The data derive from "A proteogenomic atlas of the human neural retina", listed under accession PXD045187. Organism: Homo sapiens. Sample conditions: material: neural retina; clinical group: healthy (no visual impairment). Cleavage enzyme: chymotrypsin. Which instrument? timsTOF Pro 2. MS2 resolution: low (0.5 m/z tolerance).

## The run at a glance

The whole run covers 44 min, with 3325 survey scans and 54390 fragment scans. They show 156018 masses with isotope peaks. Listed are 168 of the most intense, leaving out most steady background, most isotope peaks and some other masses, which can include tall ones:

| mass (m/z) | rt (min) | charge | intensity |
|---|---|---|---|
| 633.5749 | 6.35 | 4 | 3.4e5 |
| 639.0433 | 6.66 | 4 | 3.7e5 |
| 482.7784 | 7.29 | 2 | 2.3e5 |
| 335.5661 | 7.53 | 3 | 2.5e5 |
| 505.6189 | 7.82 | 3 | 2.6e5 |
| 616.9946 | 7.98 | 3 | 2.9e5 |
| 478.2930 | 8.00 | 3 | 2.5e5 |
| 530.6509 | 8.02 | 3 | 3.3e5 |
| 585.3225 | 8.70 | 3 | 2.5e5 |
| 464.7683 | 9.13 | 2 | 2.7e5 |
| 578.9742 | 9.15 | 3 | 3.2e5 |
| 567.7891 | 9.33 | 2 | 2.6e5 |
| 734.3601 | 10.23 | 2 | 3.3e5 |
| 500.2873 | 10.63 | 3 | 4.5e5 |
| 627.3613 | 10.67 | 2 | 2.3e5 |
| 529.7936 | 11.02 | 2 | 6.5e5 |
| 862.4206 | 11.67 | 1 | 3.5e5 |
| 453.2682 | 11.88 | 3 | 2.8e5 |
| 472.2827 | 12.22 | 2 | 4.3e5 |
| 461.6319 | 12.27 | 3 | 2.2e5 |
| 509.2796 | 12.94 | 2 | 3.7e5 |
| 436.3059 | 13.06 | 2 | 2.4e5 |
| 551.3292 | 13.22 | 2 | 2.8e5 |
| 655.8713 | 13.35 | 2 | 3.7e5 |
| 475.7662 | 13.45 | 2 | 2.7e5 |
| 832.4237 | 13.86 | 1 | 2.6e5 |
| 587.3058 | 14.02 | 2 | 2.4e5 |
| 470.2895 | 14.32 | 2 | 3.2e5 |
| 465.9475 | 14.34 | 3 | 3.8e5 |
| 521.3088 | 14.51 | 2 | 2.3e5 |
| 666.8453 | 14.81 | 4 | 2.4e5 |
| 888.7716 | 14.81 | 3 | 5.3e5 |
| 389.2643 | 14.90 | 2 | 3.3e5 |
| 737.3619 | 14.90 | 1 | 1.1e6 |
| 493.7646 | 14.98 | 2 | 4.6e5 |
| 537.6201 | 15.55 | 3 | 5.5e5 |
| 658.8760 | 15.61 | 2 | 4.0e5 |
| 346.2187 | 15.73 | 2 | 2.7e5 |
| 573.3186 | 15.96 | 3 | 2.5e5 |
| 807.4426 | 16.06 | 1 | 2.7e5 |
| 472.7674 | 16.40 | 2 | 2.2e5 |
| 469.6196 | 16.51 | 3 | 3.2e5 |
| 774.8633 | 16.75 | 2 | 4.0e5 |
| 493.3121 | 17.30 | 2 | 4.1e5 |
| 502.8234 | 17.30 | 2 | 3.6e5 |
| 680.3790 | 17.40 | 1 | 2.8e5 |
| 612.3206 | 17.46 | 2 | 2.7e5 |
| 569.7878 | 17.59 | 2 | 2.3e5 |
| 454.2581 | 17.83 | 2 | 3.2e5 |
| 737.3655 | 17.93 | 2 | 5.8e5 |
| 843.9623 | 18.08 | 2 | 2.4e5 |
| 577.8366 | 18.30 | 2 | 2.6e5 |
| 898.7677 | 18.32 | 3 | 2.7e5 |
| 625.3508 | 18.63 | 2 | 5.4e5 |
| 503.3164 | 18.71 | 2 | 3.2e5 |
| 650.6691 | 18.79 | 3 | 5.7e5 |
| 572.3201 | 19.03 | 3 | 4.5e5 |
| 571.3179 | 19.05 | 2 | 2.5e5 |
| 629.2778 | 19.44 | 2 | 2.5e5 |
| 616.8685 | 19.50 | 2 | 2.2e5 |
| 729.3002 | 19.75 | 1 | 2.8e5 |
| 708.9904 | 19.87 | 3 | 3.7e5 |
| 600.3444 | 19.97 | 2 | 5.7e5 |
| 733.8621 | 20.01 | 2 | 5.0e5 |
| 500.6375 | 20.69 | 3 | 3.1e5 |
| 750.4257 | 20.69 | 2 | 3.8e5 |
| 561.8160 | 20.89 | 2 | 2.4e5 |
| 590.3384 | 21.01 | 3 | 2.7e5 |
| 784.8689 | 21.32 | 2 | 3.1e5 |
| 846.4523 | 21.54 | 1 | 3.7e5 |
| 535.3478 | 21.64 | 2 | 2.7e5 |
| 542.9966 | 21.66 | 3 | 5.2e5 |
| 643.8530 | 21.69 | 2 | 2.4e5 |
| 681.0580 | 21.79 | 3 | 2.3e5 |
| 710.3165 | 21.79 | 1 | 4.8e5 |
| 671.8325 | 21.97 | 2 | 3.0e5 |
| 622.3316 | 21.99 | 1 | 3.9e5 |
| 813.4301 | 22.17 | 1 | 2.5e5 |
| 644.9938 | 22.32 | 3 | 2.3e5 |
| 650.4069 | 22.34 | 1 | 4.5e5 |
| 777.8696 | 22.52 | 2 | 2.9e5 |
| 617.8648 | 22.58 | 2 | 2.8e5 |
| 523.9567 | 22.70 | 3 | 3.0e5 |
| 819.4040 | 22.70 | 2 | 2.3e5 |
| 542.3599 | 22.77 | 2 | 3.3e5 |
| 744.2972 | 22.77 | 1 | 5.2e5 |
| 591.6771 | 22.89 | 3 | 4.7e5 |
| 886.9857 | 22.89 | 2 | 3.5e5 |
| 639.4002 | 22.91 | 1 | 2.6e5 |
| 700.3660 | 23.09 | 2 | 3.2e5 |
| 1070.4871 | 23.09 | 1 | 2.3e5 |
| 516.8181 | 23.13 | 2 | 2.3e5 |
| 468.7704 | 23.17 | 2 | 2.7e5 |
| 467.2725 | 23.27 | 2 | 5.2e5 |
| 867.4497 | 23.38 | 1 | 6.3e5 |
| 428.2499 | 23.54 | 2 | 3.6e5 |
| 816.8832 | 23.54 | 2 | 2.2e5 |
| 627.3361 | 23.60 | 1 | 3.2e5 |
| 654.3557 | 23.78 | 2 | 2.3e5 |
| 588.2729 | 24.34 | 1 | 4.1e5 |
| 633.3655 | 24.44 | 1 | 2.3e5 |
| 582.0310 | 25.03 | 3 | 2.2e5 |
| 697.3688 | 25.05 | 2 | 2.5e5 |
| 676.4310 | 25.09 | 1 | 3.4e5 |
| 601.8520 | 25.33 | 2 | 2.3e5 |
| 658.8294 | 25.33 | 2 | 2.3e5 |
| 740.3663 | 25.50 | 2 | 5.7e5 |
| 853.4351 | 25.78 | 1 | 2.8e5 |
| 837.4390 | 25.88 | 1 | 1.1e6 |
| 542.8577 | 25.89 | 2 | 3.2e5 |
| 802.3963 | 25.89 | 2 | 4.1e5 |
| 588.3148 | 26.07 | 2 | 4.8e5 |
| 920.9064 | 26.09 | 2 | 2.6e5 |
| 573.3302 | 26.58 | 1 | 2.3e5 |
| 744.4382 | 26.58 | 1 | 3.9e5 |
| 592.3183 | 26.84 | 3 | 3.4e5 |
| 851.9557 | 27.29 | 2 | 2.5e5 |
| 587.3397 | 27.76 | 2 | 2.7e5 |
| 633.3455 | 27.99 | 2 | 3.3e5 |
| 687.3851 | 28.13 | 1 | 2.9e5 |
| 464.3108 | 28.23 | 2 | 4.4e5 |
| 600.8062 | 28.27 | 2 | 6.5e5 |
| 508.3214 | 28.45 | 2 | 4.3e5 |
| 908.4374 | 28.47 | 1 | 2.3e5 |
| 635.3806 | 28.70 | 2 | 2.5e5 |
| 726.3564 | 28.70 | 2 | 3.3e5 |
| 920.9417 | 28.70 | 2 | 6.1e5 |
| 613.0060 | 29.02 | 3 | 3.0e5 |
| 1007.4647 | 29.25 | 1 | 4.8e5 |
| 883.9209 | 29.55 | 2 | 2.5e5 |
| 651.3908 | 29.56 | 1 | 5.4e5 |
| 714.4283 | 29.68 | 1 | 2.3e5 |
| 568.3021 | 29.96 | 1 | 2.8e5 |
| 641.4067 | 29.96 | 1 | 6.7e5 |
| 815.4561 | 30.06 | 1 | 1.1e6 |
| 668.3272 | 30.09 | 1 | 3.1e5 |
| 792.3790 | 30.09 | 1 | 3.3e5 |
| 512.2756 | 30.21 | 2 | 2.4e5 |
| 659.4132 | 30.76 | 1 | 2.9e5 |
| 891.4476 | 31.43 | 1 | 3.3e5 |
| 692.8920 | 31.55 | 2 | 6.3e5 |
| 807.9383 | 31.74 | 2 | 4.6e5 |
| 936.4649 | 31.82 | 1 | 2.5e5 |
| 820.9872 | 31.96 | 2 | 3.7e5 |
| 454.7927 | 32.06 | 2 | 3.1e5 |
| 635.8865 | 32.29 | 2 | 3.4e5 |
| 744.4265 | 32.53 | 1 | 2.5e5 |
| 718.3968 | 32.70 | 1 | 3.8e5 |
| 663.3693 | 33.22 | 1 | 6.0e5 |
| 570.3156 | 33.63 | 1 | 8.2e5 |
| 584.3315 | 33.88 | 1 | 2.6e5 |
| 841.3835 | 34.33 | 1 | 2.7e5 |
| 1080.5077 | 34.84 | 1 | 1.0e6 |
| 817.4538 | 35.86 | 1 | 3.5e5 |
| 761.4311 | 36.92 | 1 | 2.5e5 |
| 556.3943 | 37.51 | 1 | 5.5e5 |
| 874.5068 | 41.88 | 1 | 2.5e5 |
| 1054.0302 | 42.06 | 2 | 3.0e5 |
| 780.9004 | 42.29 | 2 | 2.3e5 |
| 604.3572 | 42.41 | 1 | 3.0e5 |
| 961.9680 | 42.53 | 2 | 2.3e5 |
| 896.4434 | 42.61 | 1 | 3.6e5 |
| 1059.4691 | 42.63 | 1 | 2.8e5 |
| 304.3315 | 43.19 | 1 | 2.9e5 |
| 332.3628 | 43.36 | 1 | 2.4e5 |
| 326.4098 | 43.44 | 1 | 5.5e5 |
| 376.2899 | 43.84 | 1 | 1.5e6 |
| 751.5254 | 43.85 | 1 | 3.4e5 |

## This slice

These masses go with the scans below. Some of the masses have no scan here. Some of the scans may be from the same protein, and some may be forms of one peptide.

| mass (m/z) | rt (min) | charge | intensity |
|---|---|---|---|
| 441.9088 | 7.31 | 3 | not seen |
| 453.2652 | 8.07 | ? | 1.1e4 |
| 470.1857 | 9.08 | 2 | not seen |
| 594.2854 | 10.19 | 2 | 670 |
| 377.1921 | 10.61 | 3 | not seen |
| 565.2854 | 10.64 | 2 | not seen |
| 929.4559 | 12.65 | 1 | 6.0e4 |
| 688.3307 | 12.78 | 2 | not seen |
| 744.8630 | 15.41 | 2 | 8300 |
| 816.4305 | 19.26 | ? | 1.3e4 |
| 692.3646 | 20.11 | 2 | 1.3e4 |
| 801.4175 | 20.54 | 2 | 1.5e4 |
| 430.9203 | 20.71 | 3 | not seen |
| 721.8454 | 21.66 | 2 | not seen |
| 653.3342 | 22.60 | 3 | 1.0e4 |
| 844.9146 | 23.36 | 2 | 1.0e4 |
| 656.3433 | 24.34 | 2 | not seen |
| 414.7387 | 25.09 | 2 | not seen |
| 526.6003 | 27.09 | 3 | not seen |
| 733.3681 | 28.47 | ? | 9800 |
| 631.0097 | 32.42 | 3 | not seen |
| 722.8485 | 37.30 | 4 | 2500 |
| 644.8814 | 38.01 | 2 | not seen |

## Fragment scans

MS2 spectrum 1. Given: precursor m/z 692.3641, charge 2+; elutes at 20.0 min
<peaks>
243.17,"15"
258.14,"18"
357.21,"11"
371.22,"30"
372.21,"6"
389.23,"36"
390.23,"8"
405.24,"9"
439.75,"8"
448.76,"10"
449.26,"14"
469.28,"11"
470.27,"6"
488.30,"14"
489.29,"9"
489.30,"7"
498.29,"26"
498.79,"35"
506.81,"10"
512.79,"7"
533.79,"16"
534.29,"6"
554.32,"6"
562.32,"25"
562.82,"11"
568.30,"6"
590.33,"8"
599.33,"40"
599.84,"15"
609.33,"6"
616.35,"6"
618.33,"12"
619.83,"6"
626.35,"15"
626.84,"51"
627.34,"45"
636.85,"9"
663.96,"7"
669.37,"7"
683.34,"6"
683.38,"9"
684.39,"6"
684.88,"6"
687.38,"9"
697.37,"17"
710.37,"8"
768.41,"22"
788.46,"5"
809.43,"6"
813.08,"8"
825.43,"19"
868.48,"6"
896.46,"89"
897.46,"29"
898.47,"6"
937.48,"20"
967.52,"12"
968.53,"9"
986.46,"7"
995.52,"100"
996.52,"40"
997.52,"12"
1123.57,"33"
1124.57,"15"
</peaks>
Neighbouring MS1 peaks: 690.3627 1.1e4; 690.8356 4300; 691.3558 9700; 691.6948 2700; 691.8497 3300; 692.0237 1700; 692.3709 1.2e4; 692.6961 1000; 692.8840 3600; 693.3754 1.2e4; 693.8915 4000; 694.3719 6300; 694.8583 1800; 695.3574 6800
Possible sequences: {"SVPRGEAAGAVQEL": "confident"}
Source protein: ProSAAS (PCSK1N, Q9UHG2)
Peak annotations:
243.17  y2-H2O
371.22  y3-H2O
389.23  y3
390.23  y3 M+1
448.76  b10^2+
469.28  a5
488.30  y4
498.29  b11^2+
562.32  b12^2+
590.33  y12-H2O^2+
599.33  y12^2+ or y6-NH3
609.33  b6-NH3
616.35  y6
626.35  b6
626.84  b13^2+
683.38  parent-H2O^2+
687.38  y7
697.37  b7
768.41  b8
825.43  b9
868.48  a10
896.46  b10
897.46  b10 M+1
967.52  a11
995.52  b11
996.52  b11 M+1
1123.57  b12
1124.57  b12 M+1

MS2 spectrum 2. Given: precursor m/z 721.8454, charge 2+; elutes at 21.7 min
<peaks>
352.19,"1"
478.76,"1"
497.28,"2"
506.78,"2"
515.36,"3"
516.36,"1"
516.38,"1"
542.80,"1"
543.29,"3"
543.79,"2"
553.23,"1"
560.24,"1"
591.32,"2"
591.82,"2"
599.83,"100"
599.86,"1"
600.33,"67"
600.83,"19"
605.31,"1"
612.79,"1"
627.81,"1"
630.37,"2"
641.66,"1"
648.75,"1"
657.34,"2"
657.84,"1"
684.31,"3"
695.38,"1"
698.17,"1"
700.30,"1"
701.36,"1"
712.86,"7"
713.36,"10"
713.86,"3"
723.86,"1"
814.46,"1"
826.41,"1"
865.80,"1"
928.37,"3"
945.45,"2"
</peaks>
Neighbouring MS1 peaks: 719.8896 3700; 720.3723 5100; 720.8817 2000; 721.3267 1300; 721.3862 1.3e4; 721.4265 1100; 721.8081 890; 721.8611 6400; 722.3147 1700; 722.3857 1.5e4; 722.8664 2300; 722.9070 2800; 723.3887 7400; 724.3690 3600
Possible sequences: {"EDPRDAEDAVRGL": "confident"}
Source protein: Serine/arginine-rich splicing factor 7 (SRSF7, Q16629)
Peak annotations:
515.36  y5
516.36  y5 M+1
599.83  y11^2+
630.37  y6
684.31  b6
712.86  parent-H2O^2+
928.37  b8

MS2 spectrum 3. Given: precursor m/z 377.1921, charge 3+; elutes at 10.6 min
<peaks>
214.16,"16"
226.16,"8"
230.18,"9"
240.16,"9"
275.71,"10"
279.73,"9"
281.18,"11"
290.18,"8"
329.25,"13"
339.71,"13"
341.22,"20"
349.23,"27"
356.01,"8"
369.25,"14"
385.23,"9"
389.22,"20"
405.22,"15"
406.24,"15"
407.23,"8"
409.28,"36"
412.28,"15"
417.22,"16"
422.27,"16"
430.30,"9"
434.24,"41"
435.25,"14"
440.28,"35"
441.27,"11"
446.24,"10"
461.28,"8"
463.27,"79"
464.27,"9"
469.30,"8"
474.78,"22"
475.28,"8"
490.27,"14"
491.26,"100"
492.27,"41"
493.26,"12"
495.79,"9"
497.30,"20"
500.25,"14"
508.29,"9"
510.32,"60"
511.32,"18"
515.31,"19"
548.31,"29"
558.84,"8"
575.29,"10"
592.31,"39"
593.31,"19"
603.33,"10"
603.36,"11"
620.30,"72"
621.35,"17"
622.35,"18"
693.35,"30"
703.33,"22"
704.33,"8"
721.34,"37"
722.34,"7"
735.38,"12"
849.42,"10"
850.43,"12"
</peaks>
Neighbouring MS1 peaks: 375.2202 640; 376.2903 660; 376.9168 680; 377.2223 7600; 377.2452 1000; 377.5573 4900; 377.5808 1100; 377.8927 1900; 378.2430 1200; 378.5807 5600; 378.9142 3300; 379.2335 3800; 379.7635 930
Possible sequences: {"GRYGGETKVY": "confident"}
Source protein: Serine/arginine-rich splicing factor 7 (SRSF7, Q16629)
Peak annotations:
214.16  b2
281.18  y2
406.24  a4
409.28  y3
417.22  b4-NH3
434.24  b4
435.25  b4 M+1
474.78  b9^2+
491.26  b5
492.27  b5 M+1
510.32  y4
511.32  y4 M+1
620.30  b6
621.35  b6 M+1
703.33  b7-H2O
721.34  b7
722.34  b7 M+1
849.42  b8

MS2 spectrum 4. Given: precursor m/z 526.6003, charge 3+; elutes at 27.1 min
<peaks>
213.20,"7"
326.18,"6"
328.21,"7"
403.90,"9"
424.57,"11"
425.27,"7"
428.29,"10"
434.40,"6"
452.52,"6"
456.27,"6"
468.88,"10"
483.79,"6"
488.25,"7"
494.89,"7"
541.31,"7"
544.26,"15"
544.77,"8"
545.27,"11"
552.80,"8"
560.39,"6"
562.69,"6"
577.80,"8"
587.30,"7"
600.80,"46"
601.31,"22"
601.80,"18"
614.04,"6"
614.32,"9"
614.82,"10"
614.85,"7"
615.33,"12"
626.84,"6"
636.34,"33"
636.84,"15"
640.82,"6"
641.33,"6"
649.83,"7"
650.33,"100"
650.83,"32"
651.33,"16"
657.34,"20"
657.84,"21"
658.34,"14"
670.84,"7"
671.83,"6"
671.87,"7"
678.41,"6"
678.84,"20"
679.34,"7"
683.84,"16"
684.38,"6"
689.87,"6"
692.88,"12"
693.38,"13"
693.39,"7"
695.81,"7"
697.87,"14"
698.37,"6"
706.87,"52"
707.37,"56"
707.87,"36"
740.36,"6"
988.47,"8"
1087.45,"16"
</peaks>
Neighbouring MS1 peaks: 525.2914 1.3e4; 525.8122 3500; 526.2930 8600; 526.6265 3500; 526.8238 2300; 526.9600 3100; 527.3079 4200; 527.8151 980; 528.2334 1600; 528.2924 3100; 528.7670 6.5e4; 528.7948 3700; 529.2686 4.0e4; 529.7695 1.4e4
Possible sequences: {"VLDC(+57.02)KDKEPDVLF": "confident"}
Source protein: Platelet-activating factor acetylhydrolase IB subunit alpha2 (PAFAH1B2, P68402)
Peak annotations:
213.20  b2
328.21  b3
424.57  y7^2+
488.25  b4
494.89  b8^2+
600.80  b10^2+
650.33  b11^2+
697.87  b12-H2O^2+
706.87  b12^2+
988.47  b8

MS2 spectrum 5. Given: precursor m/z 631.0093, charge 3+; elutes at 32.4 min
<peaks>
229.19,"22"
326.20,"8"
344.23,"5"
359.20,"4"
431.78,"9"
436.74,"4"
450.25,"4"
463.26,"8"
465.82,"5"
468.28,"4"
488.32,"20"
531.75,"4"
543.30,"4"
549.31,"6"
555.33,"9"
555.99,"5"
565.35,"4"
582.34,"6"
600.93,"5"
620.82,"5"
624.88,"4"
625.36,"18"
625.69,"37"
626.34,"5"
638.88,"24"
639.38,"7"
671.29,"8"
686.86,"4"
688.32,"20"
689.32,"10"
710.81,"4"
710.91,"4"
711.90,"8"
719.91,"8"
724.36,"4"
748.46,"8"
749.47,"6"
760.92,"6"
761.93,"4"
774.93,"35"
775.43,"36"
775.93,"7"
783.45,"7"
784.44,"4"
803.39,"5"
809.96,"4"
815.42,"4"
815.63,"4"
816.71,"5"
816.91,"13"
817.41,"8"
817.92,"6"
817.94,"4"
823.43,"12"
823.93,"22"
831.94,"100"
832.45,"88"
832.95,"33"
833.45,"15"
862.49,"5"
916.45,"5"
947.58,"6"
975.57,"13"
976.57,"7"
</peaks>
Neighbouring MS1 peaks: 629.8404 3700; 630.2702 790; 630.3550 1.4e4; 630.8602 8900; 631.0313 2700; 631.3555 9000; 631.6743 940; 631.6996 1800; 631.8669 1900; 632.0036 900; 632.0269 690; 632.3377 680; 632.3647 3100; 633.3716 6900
Possible sequences: {"LIRDHINLPGFSGQNPL": "confident"}
Source protein: Purine nucleoside phosphorylase (PNP, P00491)
Peak annotations:
229.19  y2
431.78  b7^2+
488.32  b8^2+
555.33  b15^3+
565.35  b10^2+
625.36  parent-H2O^3+
638.88  b11^2+
688.32  y13-H2O^2+
710.91  b13^2+
748.46  b6
774.93  b14^2+
831.94  b15^2+
862.49  b7
916.45  y9
975.57  b8
976.57  b8 M+1

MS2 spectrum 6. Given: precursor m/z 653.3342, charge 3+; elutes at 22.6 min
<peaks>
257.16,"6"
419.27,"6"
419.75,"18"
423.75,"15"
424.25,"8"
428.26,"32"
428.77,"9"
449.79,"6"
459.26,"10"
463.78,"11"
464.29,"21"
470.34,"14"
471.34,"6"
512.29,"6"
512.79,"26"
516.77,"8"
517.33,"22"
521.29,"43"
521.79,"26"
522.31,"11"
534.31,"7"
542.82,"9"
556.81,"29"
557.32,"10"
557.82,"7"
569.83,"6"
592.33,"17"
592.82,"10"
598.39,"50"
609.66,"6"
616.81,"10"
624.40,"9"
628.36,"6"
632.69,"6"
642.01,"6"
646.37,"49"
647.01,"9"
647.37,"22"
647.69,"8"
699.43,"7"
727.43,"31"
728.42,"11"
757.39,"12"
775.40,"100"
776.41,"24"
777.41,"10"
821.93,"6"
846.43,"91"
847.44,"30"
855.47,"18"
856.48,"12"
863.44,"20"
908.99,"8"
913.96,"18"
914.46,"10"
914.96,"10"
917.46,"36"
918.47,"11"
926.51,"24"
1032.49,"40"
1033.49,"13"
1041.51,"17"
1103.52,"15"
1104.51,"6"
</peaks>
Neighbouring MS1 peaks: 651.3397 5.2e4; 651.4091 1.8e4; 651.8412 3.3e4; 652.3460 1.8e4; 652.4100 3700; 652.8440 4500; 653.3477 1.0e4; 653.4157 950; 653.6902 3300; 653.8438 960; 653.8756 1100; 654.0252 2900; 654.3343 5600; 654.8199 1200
Possible sequences: {"IRSLQEQADAAEERAGTL": "confident"}
Source protein: Isoform 5 of Tropomyosin alpha-1 chain (TPM1, P09493-5)
Peak annotations:
423.75  y8^2+
428.26  b7^2+
459.26  y9^2+
463.78  b8^2+
470.34  b4
512.29  b9-H2O^2+
516.77  y10^2+
517.33  y5
521.29  b9^2+
556.81  b10^2+
592.33  b11^2+
598.39  b5
628.36  y6-H2O
646.37  y6
699.43  a6
727.43  b6
728.42  b6 M+1
757.39  y7-H2O
775.40  y7
776.41  y7 M+1
846.43  y8
847.44  y8 M+1
855.47  b7
856.48  b7 M+1
863.44  b16^2+
913.96  b17^2+ or y17-H2O^2+
917.46  y9
918.47  y9 M+1
926.51  b8
1032.49  y10
1033.49  y10 M+1
1041.51  b9
1103.52  y11
1104.51  y11 M+1

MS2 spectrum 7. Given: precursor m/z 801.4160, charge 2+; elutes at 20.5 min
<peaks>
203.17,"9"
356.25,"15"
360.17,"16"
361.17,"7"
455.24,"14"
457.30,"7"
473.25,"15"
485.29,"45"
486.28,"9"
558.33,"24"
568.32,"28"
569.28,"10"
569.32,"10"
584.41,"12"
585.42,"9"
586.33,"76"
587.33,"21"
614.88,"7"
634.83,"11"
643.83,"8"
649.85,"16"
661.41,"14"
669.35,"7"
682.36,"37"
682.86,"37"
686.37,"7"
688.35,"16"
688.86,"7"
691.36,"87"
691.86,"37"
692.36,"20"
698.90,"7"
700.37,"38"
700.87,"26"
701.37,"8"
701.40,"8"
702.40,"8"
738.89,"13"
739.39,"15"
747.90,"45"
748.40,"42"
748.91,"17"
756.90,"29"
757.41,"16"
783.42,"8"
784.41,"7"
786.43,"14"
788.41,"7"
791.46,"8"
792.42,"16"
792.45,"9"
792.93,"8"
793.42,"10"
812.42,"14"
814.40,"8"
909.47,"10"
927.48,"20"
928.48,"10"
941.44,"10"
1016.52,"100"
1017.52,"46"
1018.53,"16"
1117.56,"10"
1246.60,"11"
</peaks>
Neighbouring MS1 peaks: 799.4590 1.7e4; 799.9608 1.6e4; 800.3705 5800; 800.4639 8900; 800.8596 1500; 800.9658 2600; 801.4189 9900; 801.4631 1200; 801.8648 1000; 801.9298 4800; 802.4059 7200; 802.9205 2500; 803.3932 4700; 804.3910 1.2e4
Possible sequences: {"LLEETPEEKQTTIA": "confident"}
Source protein: Platelet-activating factor acetylhydrolase IB subunit alpha2 (PAFAH1B2, P68402)
Peak annotations:
203.17  y2
356.25  b3
457.30  a4
485.29  b4
486.28  b4 M+1
558.33  a5
568.32  b5-H2O
569.28  b5-H2O M+1
586.33  b5
587.33  b5 M+1
614.88  y11-H2O^2+
649.85  b11^2+
661.41  y6
688.35  y12^2+
700.37  b12^2+
792.42  parent-H2O^2+
812.42  b7
941.44  b8
1016.52  y9
1017.52  y9 M+1
1117.56  y10
1246.60  y11

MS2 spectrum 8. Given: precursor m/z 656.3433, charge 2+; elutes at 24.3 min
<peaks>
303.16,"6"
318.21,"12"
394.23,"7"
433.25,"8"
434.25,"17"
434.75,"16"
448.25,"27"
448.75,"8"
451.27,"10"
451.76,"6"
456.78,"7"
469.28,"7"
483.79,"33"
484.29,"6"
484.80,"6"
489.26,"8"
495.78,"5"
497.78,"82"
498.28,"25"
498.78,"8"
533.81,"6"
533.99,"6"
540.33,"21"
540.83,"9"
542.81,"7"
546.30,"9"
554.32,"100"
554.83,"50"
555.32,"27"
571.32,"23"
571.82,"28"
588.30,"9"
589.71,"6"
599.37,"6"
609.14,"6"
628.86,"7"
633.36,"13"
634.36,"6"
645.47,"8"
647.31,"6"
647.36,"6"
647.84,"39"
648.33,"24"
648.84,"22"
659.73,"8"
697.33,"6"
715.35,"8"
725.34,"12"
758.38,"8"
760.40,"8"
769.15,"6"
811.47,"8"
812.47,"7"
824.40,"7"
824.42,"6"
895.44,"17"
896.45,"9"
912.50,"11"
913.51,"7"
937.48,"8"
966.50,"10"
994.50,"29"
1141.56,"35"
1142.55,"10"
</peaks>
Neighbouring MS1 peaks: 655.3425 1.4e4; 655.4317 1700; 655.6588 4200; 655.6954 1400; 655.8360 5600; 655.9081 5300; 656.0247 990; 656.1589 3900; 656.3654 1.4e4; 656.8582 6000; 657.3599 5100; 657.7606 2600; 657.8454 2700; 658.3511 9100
Possible sequences: {"GIGGDTTRHVLW": "confident"}
Source protein: Platelet-activating factor acetylhydrolase IB subunit alpha2 (PAFAH1B2, P68402)
Peak annotations:
318.21  y2
456.78  y7^2+
497.78  b10^2+
542.81  y9^2+
554.32  y4
571.32  y10^2+
647.36  parent-H2O^2+
758.38  b8
811.47  y6
895.44  b9
896.45  b9 M+1
912.50  y7
913.51  y7 M+1
966.50  a10
994.50  b10
1141.56  y10
1142.55  y10 M+1

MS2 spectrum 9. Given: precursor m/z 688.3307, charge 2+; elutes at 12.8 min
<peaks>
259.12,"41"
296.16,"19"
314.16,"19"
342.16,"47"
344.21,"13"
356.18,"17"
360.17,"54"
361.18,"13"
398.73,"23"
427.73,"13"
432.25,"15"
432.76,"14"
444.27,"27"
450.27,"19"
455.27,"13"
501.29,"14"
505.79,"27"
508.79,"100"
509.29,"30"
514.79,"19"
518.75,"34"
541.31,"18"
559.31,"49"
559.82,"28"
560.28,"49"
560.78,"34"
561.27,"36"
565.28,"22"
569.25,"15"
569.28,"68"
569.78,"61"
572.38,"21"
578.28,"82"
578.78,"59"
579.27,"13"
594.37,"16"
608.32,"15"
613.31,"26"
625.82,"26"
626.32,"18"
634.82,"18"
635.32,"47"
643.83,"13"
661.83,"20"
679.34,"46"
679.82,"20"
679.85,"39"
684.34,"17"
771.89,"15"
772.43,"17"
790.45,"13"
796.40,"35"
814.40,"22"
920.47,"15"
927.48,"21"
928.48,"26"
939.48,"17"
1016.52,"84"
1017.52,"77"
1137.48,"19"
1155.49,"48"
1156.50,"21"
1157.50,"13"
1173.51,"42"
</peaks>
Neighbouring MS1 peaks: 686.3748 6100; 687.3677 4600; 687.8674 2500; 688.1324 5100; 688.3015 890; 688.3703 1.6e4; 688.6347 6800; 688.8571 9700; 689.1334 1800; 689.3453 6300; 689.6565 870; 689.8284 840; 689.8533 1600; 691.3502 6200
Against scan 7, the neutral mass is about 226.17 Da lighter. Recurring here: scan 7's y9. Moved by the same mass: scan 7's b4 to 259.12 (b2 here), b5 to 360.17 (b3 here).
Possible sequences: {"EETPEEKQTTIA": "fairly confident"}
Source protein: Platelet-activating factor acetylhydrolase IB subunit alpha2 (PAFAH1B2, P68402)
Peak annotations:
259.12  b2
342.16  b3-H2O
360.17  b3
361.18  b3 M+1
508.79  y9^2+
559.31  y10^2+
679.34  parent-H2O^2+
772.43  y7-H2O
790.45  y7
1016.52  y9
1155.49  b10-H2O
1173.51  b10

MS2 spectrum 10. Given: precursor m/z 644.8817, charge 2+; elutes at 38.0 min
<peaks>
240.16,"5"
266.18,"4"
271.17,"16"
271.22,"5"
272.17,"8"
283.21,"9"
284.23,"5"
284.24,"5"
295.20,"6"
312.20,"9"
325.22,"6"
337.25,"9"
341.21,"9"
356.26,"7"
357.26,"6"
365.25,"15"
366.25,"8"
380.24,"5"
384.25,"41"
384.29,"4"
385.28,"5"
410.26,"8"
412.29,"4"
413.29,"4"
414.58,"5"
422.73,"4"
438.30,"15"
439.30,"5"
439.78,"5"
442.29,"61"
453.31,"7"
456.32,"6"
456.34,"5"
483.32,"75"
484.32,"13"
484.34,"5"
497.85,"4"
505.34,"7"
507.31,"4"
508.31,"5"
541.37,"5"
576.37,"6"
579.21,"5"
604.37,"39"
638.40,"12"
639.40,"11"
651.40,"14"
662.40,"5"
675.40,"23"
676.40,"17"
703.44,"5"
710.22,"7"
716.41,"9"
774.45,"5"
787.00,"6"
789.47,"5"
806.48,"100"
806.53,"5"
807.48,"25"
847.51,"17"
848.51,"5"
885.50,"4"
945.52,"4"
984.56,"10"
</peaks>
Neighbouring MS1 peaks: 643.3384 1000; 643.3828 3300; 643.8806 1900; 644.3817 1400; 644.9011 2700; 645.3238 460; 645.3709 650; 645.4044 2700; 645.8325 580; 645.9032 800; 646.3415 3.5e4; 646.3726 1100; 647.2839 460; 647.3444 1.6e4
Possible sequences: {"AAQLVPAPVPAAAL": "fairly confident"}
Source protein: ProSAAS (PCSK1N, Q9UHG2)
Peak annotations:
271.17  b3
356.26  a4
384.25  b4
442.29  y5
483.32  b5
484.32  b5 M+1
541.37  y6
638.40  y7
651.40  b7
806.48  y9
847.51  b9
848.51  b9 M+1

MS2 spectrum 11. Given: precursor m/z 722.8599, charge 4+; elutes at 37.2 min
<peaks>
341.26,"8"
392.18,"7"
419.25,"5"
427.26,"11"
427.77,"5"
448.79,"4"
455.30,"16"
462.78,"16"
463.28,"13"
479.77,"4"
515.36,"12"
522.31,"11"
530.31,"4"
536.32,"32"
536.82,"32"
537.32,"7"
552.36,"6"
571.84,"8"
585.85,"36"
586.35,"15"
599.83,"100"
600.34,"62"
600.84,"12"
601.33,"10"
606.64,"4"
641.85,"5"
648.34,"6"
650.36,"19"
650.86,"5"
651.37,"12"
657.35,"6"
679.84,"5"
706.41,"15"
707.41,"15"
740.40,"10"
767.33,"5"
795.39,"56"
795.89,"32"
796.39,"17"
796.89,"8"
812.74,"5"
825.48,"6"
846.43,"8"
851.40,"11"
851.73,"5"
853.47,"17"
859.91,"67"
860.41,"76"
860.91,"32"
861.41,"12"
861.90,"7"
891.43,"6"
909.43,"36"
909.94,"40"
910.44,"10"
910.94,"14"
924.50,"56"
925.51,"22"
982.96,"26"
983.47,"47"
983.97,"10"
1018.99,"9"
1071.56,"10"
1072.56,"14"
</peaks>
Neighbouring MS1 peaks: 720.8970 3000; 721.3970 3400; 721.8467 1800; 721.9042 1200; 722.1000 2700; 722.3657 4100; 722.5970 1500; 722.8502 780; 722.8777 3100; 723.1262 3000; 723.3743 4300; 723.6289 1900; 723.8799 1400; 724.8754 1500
Possible sequences: {"IARNPPGFAFVEFEDPRDAEDAVRGL": "confident"}
Source protein: Serine/arginine-rich splicing factor 7 (SRSF7, Q16629)
Peak annotations:
341.26  b3
455.30  b4
462.78  b9^2+
515.36  y5
536.32  b10^2+
552.36  b5
585.85  b11^2+
599.83  y11^2+
650.36  b12^2+
657.35  y12^2+
706.41  b7
795.39  y14^2+
825.48  a8
853.47  b8
859.91  y15^2+
909.43  y16^2+
924.50  b9
925.51  b9 M+1
983.47  y17^2+
1018.99  y18^2+
1071.56  b10

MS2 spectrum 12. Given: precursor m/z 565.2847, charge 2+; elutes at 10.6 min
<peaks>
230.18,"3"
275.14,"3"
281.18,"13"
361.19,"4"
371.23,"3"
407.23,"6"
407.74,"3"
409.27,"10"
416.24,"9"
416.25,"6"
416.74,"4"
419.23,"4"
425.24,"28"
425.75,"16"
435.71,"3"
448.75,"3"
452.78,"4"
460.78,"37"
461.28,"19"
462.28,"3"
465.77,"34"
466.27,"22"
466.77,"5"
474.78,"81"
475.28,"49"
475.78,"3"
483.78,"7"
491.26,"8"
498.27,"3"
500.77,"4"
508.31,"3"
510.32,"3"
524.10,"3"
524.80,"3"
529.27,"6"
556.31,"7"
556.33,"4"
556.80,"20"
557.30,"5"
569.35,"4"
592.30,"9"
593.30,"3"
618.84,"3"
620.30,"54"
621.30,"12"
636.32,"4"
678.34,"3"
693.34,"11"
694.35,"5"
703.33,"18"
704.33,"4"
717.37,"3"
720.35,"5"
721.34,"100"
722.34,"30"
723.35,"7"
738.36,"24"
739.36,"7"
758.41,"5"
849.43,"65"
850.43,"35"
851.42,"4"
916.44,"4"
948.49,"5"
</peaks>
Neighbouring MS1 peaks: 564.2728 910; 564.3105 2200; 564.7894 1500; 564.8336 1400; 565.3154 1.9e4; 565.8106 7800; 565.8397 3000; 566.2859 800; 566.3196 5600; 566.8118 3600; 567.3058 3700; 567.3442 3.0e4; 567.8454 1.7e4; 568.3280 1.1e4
The same neutral mass as scan 3, in a different charge state and at about the same time. The peaks in common include that scan's b5, b6, b7, b8, b9^2+, y2, y3 and y4.
Possible sequences: {"GRYGGETKVY": "confident"}
Source protein: Serine/arginine-rich splicing factor 7 (SRSF7, Q16629)
Peak annotations:
281.18  y2
409.27  y3
416.24  b4-H2O
425.24  b8^2+
474.78  b9^2+
491.26  b5
510.32  y4
556.31  parent-H2O^2+
592.30  a6
620.30  b6
678.34  y6-H2O
693.34  a7
703.33  b7-H2O
721.34  b7
722.34  b7 M+1
849.43  b8
850.43  b8 M+1
916.44  y8
948.49  b9

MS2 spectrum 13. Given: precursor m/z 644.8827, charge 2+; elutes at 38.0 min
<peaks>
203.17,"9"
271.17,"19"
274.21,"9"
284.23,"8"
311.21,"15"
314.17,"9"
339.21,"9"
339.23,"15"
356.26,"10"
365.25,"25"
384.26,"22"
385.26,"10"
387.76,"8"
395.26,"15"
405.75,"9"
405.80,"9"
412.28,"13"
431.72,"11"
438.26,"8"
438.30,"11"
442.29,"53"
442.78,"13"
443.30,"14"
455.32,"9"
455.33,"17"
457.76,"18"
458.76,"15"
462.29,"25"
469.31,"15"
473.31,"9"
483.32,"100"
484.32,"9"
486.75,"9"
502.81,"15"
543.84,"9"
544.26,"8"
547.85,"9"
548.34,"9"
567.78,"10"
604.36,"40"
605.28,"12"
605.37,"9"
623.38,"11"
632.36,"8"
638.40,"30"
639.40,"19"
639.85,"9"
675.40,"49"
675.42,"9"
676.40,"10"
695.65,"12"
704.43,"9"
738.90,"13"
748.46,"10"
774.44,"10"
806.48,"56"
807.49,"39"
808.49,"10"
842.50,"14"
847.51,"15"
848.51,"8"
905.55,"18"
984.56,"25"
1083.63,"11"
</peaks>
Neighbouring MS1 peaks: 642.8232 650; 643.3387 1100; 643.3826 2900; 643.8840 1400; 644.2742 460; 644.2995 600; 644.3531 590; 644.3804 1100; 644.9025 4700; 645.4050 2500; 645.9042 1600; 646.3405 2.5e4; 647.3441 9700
The same precursor as scan 10 and at about the same time. Recurring here: that scan's b3, b4, b5, b9, y5, y7 and y9.
Possible sequences: {"AAQLVPAPVPAAAL": "confident"}
Source protein: ProSAAS (PCSK1N, Q9UHG2)
Peak annotations:
203.17  y2
271.17  b3
274.21  y3
356.26  a4
384.26  b4
442.29  y5
455.33  a5
483.32  b5
484.32  b5 M+1
638.40  y7
748.46  b8
806.48  y9
847.51  b9
848.51  b9 M+1
905.55  y10

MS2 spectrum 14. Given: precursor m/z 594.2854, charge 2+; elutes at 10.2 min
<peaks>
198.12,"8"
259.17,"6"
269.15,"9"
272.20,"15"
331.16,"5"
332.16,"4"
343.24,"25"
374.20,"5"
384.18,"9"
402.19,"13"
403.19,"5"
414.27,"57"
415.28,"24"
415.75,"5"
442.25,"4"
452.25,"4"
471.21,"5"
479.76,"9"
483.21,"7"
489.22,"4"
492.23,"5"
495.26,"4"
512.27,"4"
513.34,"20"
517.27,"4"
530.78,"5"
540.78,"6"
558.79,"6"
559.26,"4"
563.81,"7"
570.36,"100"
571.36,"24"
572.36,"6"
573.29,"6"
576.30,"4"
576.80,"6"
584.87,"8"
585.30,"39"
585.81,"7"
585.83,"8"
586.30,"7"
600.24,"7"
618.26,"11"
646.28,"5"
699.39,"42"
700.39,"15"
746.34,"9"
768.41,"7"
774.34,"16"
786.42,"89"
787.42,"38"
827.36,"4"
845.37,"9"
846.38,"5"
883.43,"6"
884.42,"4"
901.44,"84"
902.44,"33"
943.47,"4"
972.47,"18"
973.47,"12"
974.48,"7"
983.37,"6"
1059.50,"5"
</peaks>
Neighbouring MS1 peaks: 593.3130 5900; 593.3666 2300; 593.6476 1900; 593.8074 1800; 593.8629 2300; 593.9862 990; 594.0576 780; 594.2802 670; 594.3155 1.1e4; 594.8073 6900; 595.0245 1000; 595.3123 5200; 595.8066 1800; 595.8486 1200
Possible sequences: {"AGSADSEGVAAPR": "confident"}
Source protein: ProSAAS (PCSK1N, Q9UHG2)
Peak annotations:
198.12  b3-H2O
259.17  a4
269.15  b4-H2O
272.20  y2
343.24  y3
374.20  a5
384.18  b5-H2O
402.19  b5
414.27  y4
471.21  b6-H2O
489.22  b6
495.26  y5-H2O
513.34  y5
558.79  y12^2+
570.36  y6
571.36  y6 M+1
585.30  parent-H2O^2+
600.24  b7-H2O
618.26  b7
699.39  y7
700.39  y7 M+1
746.34  a9
768.41  y8-H2O
774.34  b9
786.42  y8
787.42  y8 M+1
827.36  b10-H2O
845.37  b10
846.38  b10 M+1
883.43  y9-H2O
901.44  y9
902.44  y9 M+1
972.47  y10
973.47  y10 M+1
1059.50  y11

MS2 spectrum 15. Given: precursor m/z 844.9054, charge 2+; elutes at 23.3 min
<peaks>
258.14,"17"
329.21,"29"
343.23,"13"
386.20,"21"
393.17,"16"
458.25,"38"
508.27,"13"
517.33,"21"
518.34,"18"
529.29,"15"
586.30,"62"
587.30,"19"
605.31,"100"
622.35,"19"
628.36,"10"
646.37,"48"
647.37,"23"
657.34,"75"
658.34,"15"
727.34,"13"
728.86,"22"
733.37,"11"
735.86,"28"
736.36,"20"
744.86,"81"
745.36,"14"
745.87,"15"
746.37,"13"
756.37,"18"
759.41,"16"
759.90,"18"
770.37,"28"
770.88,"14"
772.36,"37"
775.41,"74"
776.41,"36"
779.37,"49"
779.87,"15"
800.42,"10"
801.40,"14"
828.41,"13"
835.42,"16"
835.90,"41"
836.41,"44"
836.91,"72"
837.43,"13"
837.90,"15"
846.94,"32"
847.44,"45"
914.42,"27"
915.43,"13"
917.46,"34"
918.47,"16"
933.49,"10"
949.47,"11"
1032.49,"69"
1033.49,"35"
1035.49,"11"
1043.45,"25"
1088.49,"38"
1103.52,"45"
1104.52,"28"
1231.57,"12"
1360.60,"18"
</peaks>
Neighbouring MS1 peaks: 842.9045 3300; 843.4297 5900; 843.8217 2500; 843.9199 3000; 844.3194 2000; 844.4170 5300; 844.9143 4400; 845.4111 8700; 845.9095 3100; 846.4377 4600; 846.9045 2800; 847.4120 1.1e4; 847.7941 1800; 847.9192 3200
Compared with scan 6, the neutral mass is about 269.18 Da lighter. Recurring here: that scan's y5, y6, y7, y9, y10 and y11. Shifted by that mass: scan 6's b5 to 329.21 (b3 here), b6 to 458.25 (b4 here), b7 to 586.30 (b5 here), b8 to 657.34 (b6 here), b9 to 772.36 (b7 here).
Possible sequences: {"SLQEQADAAEERAGTL": "confident"}
Source protein: Isoform 5 of Tropomyosin alpha-1 chain (TPM1, P09493-5)
Peak annotations:
329.21  b3
343.23  y4-H2O
458.25  b4
517.33  y5
586.30  b5
587.30  b5 M+1
628.36  y6-H2O
646.37  y6
647.37  y6 M+1
657.34  b6
658.34  b6 M+1
728.86  b14^2+
744.86  y14^2+
772.36  b7
775.41  y7
776.41  y7 M+1
779.37  b15^2+
801.40  y15^2+
828.41  y8-H2O
835.90  parent-H2O^2+
914.42  b9
915.43  b9 M+1
917.46  y9
918.47  y9 M+1
1032.49  y10
1033.49  y10 M+1
1043.45  b10
1103.52  y11
1104.52  y11 M+1
1231.57  y12
1360.60  y13

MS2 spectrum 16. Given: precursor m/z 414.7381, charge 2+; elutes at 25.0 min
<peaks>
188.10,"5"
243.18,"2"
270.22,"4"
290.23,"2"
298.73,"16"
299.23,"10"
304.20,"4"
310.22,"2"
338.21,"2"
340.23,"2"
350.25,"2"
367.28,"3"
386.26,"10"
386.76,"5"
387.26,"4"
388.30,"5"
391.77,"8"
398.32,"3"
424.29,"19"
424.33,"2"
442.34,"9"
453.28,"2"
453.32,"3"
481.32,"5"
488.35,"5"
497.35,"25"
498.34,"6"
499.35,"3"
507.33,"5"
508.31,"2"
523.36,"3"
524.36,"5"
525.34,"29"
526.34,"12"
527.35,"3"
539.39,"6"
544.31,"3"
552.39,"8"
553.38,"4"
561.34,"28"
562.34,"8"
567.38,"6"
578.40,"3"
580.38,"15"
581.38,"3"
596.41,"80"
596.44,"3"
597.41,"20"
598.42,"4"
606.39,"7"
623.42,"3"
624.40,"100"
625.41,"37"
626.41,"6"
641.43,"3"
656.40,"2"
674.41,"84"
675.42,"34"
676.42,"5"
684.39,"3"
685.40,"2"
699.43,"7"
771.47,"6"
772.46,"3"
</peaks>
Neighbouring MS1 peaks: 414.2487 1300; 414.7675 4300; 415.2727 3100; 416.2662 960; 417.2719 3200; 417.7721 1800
Possible sequences: {"GPLRTVW": "confident"}
Source protein: Serine/arginine-rich splicing factor 7 (SRSF7, Q16629)
Peak annotations:
304.20  y2
386.26  y6^2+
424.29  b4
497.35  a5
507.33  b5-H2O
525.34  b5
526.34  b5 M+1
544.31  y4-NH3
561.34  y4
562.34  y4 M+1
596.41  a6
606.39  b6-H2O
624.40  b6
625.41  b6 M+1
656.40  y5-H2O
674.41  y5
675.42  y5 M+1
771.47  y6
772.46  y6 M+1

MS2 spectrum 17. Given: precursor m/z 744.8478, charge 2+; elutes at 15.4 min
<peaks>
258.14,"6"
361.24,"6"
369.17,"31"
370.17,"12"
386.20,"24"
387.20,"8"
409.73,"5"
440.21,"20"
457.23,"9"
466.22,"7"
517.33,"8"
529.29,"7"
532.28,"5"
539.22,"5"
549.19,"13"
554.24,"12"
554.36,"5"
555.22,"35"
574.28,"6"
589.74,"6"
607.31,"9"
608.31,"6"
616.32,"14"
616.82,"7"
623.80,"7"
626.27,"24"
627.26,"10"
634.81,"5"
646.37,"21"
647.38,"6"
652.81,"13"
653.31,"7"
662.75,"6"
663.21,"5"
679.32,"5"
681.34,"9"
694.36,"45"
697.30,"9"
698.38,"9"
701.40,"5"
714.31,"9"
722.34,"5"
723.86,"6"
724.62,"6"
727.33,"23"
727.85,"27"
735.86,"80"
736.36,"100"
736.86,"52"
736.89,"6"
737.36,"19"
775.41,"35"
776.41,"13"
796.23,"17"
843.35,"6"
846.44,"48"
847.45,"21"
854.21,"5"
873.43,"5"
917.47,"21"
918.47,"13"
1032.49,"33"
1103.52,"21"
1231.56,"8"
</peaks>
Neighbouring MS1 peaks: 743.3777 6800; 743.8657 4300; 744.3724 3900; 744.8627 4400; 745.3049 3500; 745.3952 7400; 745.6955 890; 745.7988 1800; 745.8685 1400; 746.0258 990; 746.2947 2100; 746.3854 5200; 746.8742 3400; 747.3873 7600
Relative to scan 15, the neutral mass is about 200.12 Da lighter. Shared peaks include scan 15's y5, y6, y7, y9, y10, y11 and y12. Shifted by that mass: scan 15's b4 to 258.14 (b2 here), b5 to 386.20 (b3 here), b6 to 457.23 (b4 here), b9 to 714.31 (b7 here), b10 to 843.35 (b8 here).
Possible sequences: {"QEQADAAEERAGTL": "confident"}
Source protein: Isoform 5 of Tropomyosin alpha-1 chain (TPM1, P09493-5)
Peak annotations:
258.14  b2
361.24  y4
369.17  b3-NH3
386.20  b3
387.20  b3 M+1
440.21  b4-NH3
457.23  b4
517.33  y5
554.24  b5-H2O
555.22  b5-NH3
607.31  y12-H2O^2+
616.32  y12^2+
626.27  b6-NH3
627.26  b6-NH3 M+1
646.37  y6
647.38  y6 M+1
679.32  b13^2+
697.30  b7-NH3
714.31  b7
735.86  parent-H2O^2+
775.41  y7
776.41  y7 M+1
843.35  b8
846.44  y8
847.45  y8 M+1
917.47  y9
918.47  y9 M+1
1032.49  y10
1103.52  y11
1231.56  y12

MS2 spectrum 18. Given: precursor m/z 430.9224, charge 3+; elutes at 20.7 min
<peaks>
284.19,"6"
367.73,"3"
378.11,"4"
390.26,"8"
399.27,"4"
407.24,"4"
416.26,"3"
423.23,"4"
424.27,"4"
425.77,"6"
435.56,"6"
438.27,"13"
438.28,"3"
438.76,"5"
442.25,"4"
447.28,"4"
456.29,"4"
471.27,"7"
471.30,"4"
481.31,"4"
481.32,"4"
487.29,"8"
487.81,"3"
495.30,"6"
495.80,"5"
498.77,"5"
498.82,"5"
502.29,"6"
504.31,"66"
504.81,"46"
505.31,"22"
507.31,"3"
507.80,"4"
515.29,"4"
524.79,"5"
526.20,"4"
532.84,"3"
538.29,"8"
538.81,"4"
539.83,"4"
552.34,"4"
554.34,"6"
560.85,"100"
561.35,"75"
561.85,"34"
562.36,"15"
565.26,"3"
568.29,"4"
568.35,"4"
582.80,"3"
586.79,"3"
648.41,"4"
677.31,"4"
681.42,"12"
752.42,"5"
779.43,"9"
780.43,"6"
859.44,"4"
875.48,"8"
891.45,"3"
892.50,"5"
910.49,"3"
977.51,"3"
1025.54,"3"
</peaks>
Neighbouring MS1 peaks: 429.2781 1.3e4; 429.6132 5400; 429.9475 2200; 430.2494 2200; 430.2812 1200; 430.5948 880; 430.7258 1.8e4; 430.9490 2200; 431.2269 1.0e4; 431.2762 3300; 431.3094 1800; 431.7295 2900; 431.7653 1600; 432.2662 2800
Possible sequences: {"GLLPRGEKPNPL": "fairly confident", "GLPRGTIGKPTPP": "doubtful"}
Source protein: Platelet-activating factor acetylhydrolase IB subunit alpha2 (PAFAH1B2, P68402)
Peak annotations, assuming the first:
284.19  b3
504.31  y9^2+
560.85  y10^2+
568.35  y5
910.49  y8

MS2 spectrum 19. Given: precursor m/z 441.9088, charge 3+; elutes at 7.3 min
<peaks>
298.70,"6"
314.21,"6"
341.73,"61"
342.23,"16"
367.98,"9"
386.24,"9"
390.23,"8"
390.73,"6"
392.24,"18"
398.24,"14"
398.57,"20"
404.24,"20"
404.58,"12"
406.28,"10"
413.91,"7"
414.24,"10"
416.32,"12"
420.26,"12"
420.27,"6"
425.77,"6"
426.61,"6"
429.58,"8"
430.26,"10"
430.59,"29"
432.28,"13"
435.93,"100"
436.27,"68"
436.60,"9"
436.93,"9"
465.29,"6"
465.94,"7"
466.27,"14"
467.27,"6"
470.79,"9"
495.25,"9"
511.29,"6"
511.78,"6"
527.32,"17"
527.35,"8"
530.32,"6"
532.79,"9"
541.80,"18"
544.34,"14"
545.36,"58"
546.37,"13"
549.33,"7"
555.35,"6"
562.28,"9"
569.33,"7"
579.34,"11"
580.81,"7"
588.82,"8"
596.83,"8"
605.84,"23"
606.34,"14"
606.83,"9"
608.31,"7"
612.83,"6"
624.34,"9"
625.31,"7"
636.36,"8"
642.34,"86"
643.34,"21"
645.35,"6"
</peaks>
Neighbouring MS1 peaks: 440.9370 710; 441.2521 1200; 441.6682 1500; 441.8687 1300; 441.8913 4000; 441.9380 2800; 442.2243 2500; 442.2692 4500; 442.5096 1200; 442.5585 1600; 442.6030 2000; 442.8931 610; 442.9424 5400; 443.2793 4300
Possible sequences: {"QRELDHERKL": "confident"}
Source protein: Isoform 5 of Tropomyosin alpha-1 chain (TPM1, P09493-5)
Peak annotations:
341.73  y5^2+
386.24  a3
390.23  b6^2+ or y6-H2O^2+
414.24  b3
416.32  y3
435.93  parent-H2O^3+
527.32  b4
532.79  b8^2+
545.36  y4
546.37  y4 M+1
642.34  b5
643.34  b5 M+1

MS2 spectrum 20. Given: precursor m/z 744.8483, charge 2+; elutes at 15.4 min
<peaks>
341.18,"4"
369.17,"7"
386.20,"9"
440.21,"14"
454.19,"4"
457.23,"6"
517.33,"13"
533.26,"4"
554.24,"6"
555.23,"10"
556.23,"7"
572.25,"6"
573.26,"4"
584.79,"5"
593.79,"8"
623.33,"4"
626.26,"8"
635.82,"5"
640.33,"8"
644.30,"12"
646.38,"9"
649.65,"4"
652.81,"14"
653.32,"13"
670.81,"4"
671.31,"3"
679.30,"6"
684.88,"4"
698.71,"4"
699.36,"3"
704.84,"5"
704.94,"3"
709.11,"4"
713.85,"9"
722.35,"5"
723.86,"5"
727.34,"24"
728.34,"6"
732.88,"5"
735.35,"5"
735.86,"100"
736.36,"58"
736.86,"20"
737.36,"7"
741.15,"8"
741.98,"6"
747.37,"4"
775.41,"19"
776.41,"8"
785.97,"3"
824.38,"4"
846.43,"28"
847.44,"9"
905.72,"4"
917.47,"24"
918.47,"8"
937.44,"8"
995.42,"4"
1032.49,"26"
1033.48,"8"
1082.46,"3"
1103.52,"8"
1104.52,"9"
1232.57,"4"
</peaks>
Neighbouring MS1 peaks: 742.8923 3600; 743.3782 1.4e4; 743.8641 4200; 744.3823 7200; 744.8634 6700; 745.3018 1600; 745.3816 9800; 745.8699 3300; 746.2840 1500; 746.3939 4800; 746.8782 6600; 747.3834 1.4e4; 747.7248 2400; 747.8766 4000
The same precursor as scan 17 and at about the same time. Shared peaks include that scan's b4, y5, y6, y7, y8, y9, y10 and y11.
Possible sequences: {"QEQADAAEERAGTL": "confident"}
Source protein: Isoform 5 of Tropomyosin alpha-1 chain (TPM1, P09493-5)
Peak annotations:
369.17  b3-NH3
386.20  b3
440.21  b4-NH3
457.23  b4
517.33  y5
554.24  b5-H2O
555.23  b5-NH3
572.25  b5
626.26  b6-NH3
646.38  y6
735.86  parent-H2O^2+
775.41  y7
776.41  y7 M+1
846.43  y8
847.44  y8 M+1
917.47  y9
918.47  y9 M+1
1032.49  y10
1033.48  y10 M+1
1103.52  y11

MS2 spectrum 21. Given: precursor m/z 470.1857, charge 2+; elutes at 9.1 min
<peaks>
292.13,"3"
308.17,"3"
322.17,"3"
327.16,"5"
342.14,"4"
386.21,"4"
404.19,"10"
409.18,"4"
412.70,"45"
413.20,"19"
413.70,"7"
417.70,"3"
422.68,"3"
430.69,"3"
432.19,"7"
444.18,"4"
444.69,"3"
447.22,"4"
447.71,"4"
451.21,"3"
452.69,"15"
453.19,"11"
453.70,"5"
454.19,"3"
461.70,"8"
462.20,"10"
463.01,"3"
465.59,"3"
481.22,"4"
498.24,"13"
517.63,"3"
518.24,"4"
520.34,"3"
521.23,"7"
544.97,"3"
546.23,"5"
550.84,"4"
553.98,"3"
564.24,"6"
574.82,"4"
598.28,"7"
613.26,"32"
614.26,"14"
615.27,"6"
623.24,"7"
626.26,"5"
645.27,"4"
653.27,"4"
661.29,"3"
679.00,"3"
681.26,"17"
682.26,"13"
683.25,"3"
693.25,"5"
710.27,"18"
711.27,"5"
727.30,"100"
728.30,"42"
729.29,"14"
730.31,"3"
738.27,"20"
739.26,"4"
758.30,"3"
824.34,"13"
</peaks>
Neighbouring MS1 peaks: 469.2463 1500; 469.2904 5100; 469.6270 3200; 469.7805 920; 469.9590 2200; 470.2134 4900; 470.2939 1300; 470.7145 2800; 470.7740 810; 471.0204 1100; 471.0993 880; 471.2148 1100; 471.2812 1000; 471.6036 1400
Possible sequences: {"DPNDRC(+57.02)Y": "confident"}
Source protein: Serine/arginine-rich splicing factor 7 (SRSF7, Q16629)
Peak annotations:
327.16  b3
342.14  y2
412.70  y6^2+
481.22  y3-NH3
498.24  y3
598.28  b5
613.26  y4
614.26  y4 M+1
710.27  y5-NH3
711.27  y5-NH3 M+1
727.30  y5
728.30  y5 M+1
758.30  b6
824.34  y6

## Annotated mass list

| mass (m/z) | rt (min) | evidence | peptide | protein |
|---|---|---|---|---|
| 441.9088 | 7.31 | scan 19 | QRELDHERKL | TPM1 |
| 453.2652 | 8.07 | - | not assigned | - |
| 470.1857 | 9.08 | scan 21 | DPNDRC(+57.02)Y | SRSF7 |
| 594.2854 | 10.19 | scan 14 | AGSADSEGVAAPR | PCSK1N |
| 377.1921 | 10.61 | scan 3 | GRYGGETKVY | SRSF7 |
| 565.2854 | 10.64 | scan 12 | GRYGGETKVY | SRSF7 |
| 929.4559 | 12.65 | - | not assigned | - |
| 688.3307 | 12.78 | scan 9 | EETPEEKQTTIA | PAFAH1B2 |
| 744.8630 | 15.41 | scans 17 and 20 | QEQADAAEERAGTL | TPM1 |
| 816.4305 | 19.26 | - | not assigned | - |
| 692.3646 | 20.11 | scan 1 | SVPRGEAAGAVQEL | PCSK1N |
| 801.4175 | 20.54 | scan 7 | LLEETPEEKQTTIA | PAFAH1B2 |
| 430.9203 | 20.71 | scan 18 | GLLPRGEKPNPL | PAFAH1B2 |
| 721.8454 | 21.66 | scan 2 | EDPRDAEDAVRGL | SRSF7 |
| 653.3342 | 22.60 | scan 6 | IRSLQEQADAAEERAGTL | TPM1 |
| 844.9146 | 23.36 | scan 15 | SLQEQADAAEERAGTL | TPM1 |
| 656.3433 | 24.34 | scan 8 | GIGGDTTRHVLW | PAFAH1B2 |
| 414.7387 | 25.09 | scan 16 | GPLRTVW | SRSF7 |
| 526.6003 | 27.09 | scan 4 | VLDC(+57.02)KDKEPDVLF | PAFAH1B2 |
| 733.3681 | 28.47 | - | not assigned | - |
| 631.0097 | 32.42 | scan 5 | LIRDHINLPGFSGQNPL | PNP |
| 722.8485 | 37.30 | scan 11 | IARNPPGFAFVEFEDPRDAEDAVRGL | SRSF7 |
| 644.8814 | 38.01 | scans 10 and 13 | AAQLVPAPVPAAAL | PCSK1N |

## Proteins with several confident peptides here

- Scans 1, 10, 13 and 14: 3 peptides of ProSAAS (PCSK1N, Q9UHG2). These scans cover residues 62-75, 151-164 and 204-216 of its 260 residues.
- Scans 2, 3, 11, 12, 16 and 21: 5 peptides of Serine/arginine-rich splicing factor 7 (SRSF7, Q16629). These scans cover residues 5-14, 35-67 and 101-107 of its 238 residues.
- Scans 4, 7, 8, 9 and 18: 5 peptides of Platelet-activating factor acetylhydrolase IB subunit alpha2 (PAFAH1B2, P68402). These scans cover residues 32-44, 72-83, 138-149 and 216-229 of its 229 residues.
- Scans 6, 15, 17, 19 and 20: 4 peptides of Isoform 5 of Tropomyosin alpha-1 chain (TPM1, P09493-5). These scans cover residues 14-41 of its 245 residues.